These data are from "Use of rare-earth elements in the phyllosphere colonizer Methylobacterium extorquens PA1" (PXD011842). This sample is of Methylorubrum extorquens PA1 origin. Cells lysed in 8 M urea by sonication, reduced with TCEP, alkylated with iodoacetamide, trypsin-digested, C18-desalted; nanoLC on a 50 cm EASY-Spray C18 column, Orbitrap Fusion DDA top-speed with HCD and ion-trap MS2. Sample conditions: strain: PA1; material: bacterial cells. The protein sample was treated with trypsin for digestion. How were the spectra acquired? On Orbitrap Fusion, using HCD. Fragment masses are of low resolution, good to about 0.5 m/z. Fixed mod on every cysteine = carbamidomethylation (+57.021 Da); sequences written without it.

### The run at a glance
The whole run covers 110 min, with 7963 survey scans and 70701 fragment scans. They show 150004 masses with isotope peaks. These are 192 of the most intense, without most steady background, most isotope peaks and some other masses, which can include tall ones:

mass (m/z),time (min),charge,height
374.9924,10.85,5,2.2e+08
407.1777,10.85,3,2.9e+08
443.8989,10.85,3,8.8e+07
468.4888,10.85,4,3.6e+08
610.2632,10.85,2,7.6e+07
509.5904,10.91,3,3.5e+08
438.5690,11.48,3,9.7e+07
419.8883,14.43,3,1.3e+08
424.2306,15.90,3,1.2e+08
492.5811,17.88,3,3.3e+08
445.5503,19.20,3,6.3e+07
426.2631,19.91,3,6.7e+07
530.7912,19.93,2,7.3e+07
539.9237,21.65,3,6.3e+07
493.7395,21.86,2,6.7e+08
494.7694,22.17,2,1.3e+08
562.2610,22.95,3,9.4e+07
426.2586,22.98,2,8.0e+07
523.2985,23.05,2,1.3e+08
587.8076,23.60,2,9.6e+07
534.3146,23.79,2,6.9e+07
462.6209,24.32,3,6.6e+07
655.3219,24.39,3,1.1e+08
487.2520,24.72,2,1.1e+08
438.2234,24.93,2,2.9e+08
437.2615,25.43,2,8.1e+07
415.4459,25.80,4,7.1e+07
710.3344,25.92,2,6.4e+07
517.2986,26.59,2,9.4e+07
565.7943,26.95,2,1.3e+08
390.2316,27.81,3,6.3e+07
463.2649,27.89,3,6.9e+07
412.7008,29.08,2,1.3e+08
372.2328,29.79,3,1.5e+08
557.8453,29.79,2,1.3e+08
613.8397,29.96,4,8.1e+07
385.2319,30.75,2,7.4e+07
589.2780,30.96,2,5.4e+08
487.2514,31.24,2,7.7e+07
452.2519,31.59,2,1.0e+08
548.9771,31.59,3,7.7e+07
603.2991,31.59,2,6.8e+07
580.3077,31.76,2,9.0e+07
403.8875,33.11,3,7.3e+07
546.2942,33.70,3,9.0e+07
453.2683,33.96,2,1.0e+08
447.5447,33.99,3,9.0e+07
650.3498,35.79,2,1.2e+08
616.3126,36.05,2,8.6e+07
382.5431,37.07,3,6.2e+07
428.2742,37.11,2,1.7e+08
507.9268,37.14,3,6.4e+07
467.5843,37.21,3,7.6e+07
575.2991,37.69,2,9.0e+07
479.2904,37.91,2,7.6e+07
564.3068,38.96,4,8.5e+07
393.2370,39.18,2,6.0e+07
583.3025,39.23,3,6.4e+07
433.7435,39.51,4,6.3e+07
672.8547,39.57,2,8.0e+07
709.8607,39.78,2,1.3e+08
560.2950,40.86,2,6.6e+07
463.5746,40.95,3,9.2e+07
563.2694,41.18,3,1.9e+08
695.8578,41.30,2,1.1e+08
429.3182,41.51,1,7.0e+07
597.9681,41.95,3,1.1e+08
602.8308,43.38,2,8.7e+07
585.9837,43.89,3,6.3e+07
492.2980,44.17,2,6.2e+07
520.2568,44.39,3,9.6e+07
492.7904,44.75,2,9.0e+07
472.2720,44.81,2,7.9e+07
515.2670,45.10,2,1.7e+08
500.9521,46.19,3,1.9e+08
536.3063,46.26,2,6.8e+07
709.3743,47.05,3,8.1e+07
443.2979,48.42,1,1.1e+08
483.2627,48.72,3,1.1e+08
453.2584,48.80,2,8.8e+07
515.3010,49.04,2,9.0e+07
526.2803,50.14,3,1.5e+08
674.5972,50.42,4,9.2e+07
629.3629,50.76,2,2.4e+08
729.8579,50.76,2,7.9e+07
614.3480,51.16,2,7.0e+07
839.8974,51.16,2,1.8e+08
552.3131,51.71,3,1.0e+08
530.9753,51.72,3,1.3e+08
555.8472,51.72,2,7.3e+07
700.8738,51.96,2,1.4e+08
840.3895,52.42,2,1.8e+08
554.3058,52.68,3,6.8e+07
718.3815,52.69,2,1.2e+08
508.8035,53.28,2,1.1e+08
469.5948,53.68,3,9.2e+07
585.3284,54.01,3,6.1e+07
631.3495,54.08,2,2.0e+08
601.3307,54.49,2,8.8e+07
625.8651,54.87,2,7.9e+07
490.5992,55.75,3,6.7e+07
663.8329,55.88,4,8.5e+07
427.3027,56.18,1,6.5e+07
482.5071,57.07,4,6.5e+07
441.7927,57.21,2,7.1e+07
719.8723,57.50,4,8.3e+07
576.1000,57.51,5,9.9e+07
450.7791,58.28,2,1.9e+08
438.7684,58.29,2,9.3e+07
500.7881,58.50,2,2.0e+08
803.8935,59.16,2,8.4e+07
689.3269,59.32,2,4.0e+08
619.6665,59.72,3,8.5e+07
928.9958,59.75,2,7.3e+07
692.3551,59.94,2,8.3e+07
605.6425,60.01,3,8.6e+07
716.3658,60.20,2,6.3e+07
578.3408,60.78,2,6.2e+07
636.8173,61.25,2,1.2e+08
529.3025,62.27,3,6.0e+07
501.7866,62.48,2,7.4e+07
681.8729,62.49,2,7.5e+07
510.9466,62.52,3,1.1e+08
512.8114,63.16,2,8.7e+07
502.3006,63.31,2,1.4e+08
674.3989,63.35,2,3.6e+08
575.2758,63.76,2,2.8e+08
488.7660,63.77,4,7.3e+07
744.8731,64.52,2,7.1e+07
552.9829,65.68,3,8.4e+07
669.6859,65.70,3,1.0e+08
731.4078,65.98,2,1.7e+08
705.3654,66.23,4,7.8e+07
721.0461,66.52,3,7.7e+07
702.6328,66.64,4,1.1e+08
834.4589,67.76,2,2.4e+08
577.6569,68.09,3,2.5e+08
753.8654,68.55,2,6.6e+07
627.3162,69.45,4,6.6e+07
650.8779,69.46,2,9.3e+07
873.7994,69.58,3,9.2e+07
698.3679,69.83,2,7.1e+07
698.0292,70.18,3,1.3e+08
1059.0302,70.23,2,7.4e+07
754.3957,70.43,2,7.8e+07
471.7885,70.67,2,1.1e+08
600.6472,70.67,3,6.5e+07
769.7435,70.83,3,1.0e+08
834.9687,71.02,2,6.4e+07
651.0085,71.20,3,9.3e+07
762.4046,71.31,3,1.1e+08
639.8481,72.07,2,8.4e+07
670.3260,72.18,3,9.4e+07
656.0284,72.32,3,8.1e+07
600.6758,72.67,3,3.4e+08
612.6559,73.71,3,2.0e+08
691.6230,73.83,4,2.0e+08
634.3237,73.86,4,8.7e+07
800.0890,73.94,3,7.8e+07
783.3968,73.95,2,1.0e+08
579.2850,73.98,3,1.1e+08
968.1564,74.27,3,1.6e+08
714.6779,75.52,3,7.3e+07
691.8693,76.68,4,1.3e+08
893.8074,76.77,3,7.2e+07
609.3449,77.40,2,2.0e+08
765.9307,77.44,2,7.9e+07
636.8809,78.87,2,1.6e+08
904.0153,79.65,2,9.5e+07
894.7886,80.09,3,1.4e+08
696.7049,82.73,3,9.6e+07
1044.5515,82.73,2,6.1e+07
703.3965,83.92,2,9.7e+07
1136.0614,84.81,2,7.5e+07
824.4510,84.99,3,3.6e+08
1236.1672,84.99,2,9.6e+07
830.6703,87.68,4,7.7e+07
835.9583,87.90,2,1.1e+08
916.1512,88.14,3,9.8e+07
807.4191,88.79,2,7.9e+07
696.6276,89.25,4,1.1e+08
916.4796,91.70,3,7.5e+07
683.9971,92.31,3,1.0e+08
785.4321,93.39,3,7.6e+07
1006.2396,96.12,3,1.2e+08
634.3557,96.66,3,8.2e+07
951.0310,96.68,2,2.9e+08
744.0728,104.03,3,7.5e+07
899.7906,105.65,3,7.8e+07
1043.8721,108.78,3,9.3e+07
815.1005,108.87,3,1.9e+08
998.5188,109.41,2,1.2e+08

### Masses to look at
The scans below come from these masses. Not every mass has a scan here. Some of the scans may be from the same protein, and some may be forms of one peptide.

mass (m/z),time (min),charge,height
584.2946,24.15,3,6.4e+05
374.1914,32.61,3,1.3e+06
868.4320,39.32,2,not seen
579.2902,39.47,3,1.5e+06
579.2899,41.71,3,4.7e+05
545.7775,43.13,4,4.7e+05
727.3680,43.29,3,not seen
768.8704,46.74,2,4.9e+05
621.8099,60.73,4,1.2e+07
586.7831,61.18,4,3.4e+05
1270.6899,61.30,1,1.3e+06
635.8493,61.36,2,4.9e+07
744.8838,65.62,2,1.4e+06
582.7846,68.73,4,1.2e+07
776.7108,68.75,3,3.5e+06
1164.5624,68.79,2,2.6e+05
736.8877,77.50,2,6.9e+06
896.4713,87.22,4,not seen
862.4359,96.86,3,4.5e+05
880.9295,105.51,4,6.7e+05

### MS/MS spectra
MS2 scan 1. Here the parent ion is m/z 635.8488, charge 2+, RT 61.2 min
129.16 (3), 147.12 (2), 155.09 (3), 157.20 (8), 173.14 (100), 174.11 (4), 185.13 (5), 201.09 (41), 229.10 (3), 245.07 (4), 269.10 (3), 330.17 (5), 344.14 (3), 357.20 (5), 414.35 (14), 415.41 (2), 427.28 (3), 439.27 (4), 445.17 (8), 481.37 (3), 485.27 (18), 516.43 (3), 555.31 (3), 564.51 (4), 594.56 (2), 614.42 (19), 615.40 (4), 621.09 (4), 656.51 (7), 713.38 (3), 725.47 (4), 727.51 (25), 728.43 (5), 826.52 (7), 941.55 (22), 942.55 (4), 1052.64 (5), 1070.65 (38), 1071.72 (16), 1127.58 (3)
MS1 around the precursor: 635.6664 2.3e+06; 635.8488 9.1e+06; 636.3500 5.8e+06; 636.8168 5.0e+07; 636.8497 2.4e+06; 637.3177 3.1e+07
Possible identities:
#1 TVEDVIEAGPLK 99%
Peaks accounted for:
129.16: y1-H2O
147.12: y1
173.14: a2
201.09: b2
330.17: b3
357.20: y3
414.35: y4
415.41: y4 isotope
427.28: b4-H2O
445.17: b4
485.27: y5
516.43: a5
614.42: y6
615.40: y6 isotope
727.51: y7
728.43: y7 isotope
826.52: y8
941.55: y9
942.55: y9 isotope
1052.64: y10-H2O
1070.65: y10
1071.72: y10 isotope

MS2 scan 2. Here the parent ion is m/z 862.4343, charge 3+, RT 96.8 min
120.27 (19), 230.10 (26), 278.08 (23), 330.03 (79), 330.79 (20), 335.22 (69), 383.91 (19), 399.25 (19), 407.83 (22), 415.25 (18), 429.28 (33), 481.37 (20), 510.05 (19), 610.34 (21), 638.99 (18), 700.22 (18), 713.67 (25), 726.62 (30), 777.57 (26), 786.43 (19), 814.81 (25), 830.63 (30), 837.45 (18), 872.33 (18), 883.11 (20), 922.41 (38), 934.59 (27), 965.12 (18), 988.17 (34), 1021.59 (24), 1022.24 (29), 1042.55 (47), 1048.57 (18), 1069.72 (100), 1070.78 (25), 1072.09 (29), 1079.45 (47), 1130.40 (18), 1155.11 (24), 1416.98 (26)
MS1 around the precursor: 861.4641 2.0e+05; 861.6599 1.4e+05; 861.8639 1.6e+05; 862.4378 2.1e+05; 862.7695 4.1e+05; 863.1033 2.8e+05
Possible identities:
#1 (+43.01)-GNDVDIVFEHPGEATFPVSTLVAK 35%
Peaks accounted for:
120.27: imm. F
330.03: b3
407.83: y8 2+
429.28: b4
481.37: y9 2+
700.22: y14-H2O 2+
726.62: b13 2+
777.57: y15 2+
814.81: y8
965.12: y18 2+
1021.59: y19 2+
1069.72: b20-H2O 2+
1079.45: y20 2+
1416.98: y14

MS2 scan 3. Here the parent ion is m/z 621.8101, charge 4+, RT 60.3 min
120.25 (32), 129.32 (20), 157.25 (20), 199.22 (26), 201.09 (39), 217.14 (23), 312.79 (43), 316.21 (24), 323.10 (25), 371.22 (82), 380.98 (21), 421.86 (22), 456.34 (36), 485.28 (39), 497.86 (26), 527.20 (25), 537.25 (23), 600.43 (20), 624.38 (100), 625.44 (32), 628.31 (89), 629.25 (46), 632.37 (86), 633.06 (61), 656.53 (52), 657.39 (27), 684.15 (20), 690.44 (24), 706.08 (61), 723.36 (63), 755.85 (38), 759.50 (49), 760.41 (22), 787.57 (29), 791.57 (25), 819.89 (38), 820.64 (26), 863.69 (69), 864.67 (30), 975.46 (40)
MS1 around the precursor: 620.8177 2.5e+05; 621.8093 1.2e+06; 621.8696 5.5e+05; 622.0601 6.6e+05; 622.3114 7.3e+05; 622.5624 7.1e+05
Possible identities:
#1 RVDPCMSEVFPWDKIPAAHTK 99%
Peaks accounted for:
120.25: imm. F
312.79: y6 2+
371.22: b3
456.34: y4
527.20: y5
624.38: y6
625.44: y6 isotope
628.31: b5
629.25: b5 isotope
632.37: y11 2+
706.08: y12 2+
755.85: y13 2+
759.50: b6
760.41: b6 isotope
819.89: y14 2+
863.69: y15 2+
975.46: b8

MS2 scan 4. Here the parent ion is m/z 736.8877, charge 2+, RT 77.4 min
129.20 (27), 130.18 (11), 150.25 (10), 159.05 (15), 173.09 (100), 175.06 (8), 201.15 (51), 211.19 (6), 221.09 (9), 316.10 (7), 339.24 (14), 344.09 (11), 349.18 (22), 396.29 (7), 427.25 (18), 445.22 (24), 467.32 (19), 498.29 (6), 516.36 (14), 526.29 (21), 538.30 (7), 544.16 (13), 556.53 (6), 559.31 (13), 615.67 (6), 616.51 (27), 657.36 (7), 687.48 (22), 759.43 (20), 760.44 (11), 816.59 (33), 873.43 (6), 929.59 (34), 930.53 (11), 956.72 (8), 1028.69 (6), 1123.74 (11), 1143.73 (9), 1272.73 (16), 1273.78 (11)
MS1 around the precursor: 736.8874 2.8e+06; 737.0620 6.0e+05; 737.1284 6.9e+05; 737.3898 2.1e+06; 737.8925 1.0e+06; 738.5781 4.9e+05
Compared with scan 1, the neutral mass is about 202.08 Da heavier. Recurring here: that scan's b2 and b4. Moved by the same mass: that scan's y1 to 349.18 (y3 here), y3 to 559.31 (y5 here), y4 to 616.51 (y6 here), y5 to 687.48 (y7 here), y6 to 816.59 (y8 here).
Possible identities:
#1 TVEDVIEAGPLKAM 99%
Peaks accounted for:
150.25: y1
173.09: a2
201.15: b2
221.09: y2
349.18: y3
427.25: b4-H2O
445.22: b4
516.36: a5
526.29: b5-H2O
544.16: b5
559.31: y5
616.51: y6
657.36: b6
687.48: y7
816.59: y8
929.59: y9
930.53: y9 isotope
1028.69: y10
1143.73: y11
1272.73: y12
1273.78: y12 isotope

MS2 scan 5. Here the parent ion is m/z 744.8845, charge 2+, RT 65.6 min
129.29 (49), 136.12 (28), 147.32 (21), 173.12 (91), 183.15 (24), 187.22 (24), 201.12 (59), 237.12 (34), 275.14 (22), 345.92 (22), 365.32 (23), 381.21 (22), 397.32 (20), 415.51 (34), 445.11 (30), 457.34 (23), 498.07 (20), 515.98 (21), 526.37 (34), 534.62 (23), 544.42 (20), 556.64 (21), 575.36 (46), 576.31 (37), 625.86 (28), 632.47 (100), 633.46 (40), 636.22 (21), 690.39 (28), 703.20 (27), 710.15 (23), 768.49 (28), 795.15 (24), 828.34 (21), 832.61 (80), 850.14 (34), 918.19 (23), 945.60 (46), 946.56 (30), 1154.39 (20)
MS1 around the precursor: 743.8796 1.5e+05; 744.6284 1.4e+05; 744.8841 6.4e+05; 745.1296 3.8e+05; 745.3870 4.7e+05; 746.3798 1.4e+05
Against scan 4, this peptide measures about 15.99 Da heavier. Recurring here: scan 4's b2, b4 and b5. Moved by the same mass: scan 4's y2 to 237.12, y3 to 365.32, y5 to 575.36, y6 to 632.47, y7 to 703.20.
Possible identities:
#1 TVEDVIEAGPLKAM(+15.99) 99%
Peaks accounted for:
173.12: a2
183.15: b2-H2O
201.12: b2
237.12: y2
365.32: y3
445.11: b4
526.37: b5-H2O
544.42: b5
575.36: y5
632.47: y6
633.46: y6 isotope
703.20: y7
768.49: b7-H2O
832.61: y8
945.60: y9
946.56: y9 isotope

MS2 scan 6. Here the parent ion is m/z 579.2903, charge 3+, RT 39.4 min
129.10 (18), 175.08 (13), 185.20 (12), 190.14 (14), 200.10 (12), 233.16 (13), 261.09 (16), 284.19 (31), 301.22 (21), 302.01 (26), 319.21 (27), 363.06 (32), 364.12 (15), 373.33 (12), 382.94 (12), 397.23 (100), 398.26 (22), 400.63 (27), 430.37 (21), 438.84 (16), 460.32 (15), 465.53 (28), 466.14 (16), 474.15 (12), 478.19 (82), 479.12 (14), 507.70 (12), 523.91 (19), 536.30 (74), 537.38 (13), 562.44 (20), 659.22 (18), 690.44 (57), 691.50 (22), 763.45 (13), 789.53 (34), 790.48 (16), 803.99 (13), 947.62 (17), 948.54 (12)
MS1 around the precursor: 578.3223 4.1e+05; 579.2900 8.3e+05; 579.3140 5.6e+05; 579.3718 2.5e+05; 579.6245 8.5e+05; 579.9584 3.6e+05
Possible identities:
#1 NQHPPGNMAVLVN(+0.98)STR 90%
Peaks accounted for:
175.08: y1
363.06: y3
373.33: b7 2+
438.84: b8 2+
460.32: b4-NH3 or y4-H2O
474.15: b9 2+
478.19: y4
479.12: y4 isotope
523.91: b10 2+
690.44: y6
691.50: y6 isotope
789.53: y7
790.48: y7 isotope
947.62: b9
948.54: b9 isotope

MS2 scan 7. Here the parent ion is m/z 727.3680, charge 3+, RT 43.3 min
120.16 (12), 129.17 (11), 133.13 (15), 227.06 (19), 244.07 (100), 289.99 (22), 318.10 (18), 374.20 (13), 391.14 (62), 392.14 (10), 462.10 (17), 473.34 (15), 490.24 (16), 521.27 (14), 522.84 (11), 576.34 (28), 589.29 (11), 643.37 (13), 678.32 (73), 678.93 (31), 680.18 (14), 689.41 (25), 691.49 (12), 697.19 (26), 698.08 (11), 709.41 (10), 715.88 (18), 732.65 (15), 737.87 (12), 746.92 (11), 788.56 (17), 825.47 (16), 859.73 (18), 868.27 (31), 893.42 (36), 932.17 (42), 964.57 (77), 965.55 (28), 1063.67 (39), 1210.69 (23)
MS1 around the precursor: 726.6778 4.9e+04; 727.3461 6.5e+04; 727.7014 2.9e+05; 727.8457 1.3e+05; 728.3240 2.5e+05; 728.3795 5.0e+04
Possible identities:
#1 MWKNQHPPGNMAVLVNSTR 99%
Peaks accounted for:
318.10: b2
462.10: b7 2+
576.34: y5
678.32: y13 2+
689.41: y6
697.19: b12 2+
788.56: y7
825.47: b6
868.27: y16 2+
932.17: y17 2+

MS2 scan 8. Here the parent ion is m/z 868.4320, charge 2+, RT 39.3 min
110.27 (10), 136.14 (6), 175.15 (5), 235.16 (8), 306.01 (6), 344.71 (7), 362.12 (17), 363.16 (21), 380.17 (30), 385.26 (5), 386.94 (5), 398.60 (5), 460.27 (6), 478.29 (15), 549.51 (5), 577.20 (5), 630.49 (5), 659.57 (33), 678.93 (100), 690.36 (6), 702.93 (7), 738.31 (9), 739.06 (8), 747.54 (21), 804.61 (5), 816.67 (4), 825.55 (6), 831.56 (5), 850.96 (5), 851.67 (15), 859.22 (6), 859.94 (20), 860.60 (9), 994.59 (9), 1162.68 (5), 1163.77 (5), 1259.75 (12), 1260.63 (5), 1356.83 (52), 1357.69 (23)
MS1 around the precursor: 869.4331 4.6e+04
The same neutral mass as scan 6, at another charge and at about the same time. Shared peaks include scan 6's y1, y4 and y6.
Possible identities:
#1 NQHPPGNMAVLVN(+0.98)STR 95%
Peaks accounted for:
110.27: imm. H
175.15: y1
362.12: b3-H2O
363.16: y3 or b3-NH3
380.17: b3
478.29: y4
577.20: y5
630.49: y12 2+
678.93: y13 2+
690.36: y6
747.54: y14 2+
860.60: y8
1162.68: y11
1259.75: y12
1260.63: y12 isotope
1356.83: y13
1357.69: y13 isotope

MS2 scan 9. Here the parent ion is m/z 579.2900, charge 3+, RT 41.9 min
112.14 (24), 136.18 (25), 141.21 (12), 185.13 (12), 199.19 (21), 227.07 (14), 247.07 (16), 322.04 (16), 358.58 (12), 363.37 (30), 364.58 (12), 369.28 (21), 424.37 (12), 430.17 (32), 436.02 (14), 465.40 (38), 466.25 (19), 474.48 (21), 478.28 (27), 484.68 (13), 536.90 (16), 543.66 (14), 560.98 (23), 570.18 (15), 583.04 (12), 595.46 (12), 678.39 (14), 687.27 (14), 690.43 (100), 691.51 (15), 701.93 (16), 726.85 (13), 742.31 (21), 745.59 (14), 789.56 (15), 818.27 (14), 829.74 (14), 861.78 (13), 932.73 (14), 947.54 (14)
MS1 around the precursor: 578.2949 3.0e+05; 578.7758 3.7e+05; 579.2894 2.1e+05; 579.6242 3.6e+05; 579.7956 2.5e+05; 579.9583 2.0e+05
Possible identities:
#1 NQHPPGNMAVLVN(+0.98)STR 45%
Peaks accounted for:
363.37: y3
465.40: b9-H2O 2+
474.48: b9 2+
478.28: y4
687.27: b13 2+
690.43: y6
691.51: y6 isotope
745.59: b7
789.56: y7
947.54: b9

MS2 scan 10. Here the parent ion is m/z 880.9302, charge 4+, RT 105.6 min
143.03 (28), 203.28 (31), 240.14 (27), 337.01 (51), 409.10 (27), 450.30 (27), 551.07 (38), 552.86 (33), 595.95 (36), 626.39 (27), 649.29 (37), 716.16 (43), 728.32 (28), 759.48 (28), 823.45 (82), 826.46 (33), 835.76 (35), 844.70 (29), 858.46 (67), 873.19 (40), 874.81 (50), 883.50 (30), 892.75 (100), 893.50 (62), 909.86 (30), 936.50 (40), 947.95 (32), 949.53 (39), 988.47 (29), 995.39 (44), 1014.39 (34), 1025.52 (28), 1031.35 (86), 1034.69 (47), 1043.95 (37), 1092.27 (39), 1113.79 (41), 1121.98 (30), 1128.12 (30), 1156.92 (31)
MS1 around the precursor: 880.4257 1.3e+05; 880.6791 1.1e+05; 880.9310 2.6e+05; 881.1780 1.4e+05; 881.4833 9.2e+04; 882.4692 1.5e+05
Possible identities: no peptide assigned

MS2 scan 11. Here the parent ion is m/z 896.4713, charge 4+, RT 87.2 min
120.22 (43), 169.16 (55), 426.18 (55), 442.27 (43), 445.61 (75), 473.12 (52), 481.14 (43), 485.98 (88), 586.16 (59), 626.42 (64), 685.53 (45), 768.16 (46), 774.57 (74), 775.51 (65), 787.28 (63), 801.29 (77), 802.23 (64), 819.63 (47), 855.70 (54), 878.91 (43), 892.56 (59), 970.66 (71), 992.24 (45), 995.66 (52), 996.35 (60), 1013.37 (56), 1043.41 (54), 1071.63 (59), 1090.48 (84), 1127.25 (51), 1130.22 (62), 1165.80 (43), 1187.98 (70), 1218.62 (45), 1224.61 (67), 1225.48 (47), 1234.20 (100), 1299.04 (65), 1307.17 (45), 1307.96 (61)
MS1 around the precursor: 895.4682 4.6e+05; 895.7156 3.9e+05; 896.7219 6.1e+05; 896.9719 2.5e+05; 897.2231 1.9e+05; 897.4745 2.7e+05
Possible identities:
#1 AIWDITGKGNDVDIVFEHPGEATFPVSTLVAKR 90%
Peaks accounted for:
120.22: imm. F
473.12: y4
485.98: b4 or y9 2+
586.16: y5 or b11 2+
774.57: y7
855.70: y16 2+
970.66: y9
995.66: y28 3+
1043.41: y19 2+
1071.63: y30 3+
1218.62: y11
1307.17: b24 2+

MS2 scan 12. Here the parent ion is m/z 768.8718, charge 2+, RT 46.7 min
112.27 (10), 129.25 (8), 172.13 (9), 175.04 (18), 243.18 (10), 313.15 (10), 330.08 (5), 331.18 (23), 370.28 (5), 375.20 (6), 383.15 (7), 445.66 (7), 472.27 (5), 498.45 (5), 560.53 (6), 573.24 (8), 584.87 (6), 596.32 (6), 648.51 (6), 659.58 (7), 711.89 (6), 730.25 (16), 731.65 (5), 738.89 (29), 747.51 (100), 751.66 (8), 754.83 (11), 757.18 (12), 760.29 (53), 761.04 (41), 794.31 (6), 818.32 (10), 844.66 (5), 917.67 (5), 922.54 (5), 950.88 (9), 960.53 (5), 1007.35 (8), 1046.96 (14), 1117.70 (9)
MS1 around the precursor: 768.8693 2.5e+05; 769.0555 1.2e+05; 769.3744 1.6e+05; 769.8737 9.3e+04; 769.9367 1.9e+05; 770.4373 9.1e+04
Possible identities:
#1 (+43.01)-QASAANQFVMDRR 90%
Peaks accounted for:
172.13: b1
175.04: y1
243.18: b2
313.15: b3-NH3 or y2-H2O
330.08: b3
331.18: y2
383.15: b4-H2O
472.27: b5
760.29: p-H2O 2+
960.53: b9

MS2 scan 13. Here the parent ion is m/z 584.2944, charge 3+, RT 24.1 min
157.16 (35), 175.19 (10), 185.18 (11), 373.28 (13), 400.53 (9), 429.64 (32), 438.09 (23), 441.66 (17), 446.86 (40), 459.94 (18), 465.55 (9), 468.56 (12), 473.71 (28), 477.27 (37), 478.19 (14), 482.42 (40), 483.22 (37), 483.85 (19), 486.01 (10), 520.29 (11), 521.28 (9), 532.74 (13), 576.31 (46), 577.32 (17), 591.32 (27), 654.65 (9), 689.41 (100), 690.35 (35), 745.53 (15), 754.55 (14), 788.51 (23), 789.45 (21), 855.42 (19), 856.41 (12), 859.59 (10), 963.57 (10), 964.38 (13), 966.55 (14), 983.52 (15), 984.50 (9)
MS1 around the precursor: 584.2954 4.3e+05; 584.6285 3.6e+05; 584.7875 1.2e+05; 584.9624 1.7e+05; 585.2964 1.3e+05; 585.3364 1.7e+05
Compared with scan 7, the neutral mass is about 429.22 Da lighter. Shared peaks include that scan's y5, y6 and y7. Moved by the same mass, divided by the ion's charge: scan 7's b12 2+ to 482.42 (b9 2+ here).
Possible identities:
#1 NQHPPGNM(+15.99)AVLVNSTR 99%
Peaks accounted for:
157.16: y1-H2O
175.19: y1
373.28: b7 2+
446.86: b8 2+
477.27: y4 or b4
482.42: b9 2+
576.31: y5
577.32: y5 isotope
689.41: y6
690.35: y6 isotope
788.51: y7
859.59: y8
963.57: b9

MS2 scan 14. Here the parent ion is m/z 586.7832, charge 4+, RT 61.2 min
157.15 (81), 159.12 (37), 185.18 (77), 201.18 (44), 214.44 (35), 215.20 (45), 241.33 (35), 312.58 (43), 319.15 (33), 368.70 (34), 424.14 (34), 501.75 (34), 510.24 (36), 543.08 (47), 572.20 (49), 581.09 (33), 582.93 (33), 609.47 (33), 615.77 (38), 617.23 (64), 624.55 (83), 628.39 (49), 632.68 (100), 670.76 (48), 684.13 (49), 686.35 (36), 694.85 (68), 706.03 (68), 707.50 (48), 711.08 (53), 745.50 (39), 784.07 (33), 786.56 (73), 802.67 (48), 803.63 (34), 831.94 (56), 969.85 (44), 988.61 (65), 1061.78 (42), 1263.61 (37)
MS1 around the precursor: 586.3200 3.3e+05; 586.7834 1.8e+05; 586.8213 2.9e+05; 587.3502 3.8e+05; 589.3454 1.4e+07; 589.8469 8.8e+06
Relative to scan 3, this peptide measures about 140.11 Da lighter. Shared peaks include that scan's y6, y11 2+ and y12 2+.
Possible identities:
#1 VDPCM(+15.99)SEVFPWDKIPAAHTK 85%
Peaks accounted for:
159.12: imm. W
215.20: b2
581.09: b10-H2O 2+
624.55: y6
632.68: y11 2+
706.03: y12 2+
711.08: y18 3+
1263.61: y11

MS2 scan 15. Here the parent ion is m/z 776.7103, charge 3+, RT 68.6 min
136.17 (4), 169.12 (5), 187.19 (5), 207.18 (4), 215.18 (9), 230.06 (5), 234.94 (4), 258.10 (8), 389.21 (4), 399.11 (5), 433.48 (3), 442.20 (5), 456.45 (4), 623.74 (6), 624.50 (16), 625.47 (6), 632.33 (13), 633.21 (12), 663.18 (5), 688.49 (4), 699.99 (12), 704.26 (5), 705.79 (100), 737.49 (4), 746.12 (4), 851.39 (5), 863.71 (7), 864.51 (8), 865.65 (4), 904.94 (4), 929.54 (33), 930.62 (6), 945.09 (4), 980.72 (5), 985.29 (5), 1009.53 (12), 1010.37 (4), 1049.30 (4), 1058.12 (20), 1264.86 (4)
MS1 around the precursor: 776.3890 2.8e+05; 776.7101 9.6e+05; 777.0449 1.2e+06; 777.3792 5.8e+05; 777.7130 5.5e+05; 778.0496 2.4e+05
Relative to scan 14, the neutral mass is about 15.99 Da lighter. Shared peaks include that scan's b2, y6 and y11 2+.
Possible identities:
#1 VDPCMSEVFPWDKIPAAHTK 90%
Peaks accounted for:
187.19: a2
215.18: b2
433.48: y8 2+
456.45: y4
624.50: y6
625.47: y6 isotope
632.33: y11 2+
705.79: y18 3+ or y12 2+
737.49: y7
863.71: y15 2+
980.72: y9

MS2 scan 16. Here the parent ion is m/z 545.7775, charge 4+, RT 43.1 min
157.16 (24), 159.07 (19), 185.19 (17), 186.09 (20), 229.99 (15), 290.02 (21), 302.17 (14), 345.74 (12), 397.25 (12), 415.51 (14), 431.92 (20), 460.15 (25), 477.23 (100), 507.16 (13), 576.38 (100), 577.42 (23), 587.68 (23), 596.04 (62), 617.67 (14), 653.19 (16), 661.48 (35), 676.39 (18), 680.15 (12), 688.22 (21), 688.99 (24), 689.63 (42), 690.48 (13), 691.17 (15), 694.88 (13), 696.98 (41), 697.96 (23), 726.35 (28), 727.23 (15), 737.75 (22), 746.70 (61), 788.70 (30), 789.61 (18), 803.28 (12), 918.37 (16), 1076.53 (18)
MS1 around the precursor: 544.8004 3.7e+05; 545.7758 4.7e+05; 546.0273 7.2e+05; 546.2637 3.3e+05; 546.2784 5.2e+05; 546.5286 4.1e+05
Same neutral mass as scan 7, at another charge and at about the same time. The peaks in common include scan 7's b12 2+, y5, y6 and y7.
Possible identities:
#1 MWKNQHPPGNMAVLVNSTR 90%
Peaks accounted for:
157.16: y1-H2O
159.07: imm. W
290.02: a2
460.15: y4-NH3
477.23: y4
576.38: y5
577.42: y5 isotope
596.04: b10 2+
661.48: b11 2+
689.63: y6
690.48: y6 isotope
696.98: b12 2+
746.70: b13 2+ or y14 2+
788.70: y7
789.61: y7 isotope
803.28: b14 2+
1076.53: b9

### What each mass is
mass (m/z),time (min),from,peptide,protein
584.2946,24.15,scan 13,NQHPPGNM(+15.99)AVLVNSTR,adhA
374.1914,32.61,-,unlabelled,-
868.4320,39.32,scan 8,NQHPPGNMAVLVN(+0.98)STR,adhA
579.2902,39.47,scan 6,NQHPPGNMAVLVN(+0.98)STR,adhA
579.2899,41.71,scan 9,NQHPPGNMAVLVN(+0.98)STR (only a guess),"adhA, if the peptide is right"
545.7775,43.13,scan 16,MWKNQHPPGNMAVLVNSTR,adhA
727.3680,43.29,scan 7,MWKNQHPPGNMAVLVNSTR,adhA
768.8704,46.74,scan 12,(+43.01)-QASAANQFVMDRR,adhA
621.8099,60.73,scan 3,RVDPCMSEVFPWDKIPAAHTK,adhA
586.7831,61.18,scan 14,VDPCM(+15.99)SEVFPWDKIPAAHTK,adhA
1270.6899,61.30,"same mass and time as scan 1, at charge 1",TVEDVIEAGPLK,adhA
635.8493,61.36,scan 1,TVEDVIEAGPLK,adhA
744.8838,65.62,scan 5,TVEDVIEAGPLKAM(+15.99),adhA
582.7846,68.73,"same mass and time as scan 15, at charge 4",VDPCMSEVFPWDKIPAAHTK,adhA
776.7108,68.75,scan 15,VDPCMSEVFPWDKIPAAHTK,adhA
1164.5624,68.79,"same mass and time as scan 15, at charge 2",VDPCMSEVFPWDKIPAAHTK,adhA
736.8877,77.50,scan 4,TVEDVIEAGPLKAM,adhA
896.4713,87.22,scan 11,AIWDITGKGNDVDIVFEHPGEATFPVSTLVAKR,adhA
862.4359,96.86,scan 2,(+43.01)-GNDVDIVFEHPGEATFPVSTLVAK (only a guess),"adhA, if the peptide is right"
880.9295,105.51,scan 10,unlabelled,-

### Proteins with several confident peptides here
- Scans 1, 3, 4, 5, 6, 7, 8, 11, 12, 13, 14, 15 and 16: 8 peptides of Alcohol dehydrogenase (adhA, Q49134, Methylorubrum extorquens). These scans cover residues 292-324, 363-414 and 419-432 of its 432 residues. Scans 2 and 9 may belong here too.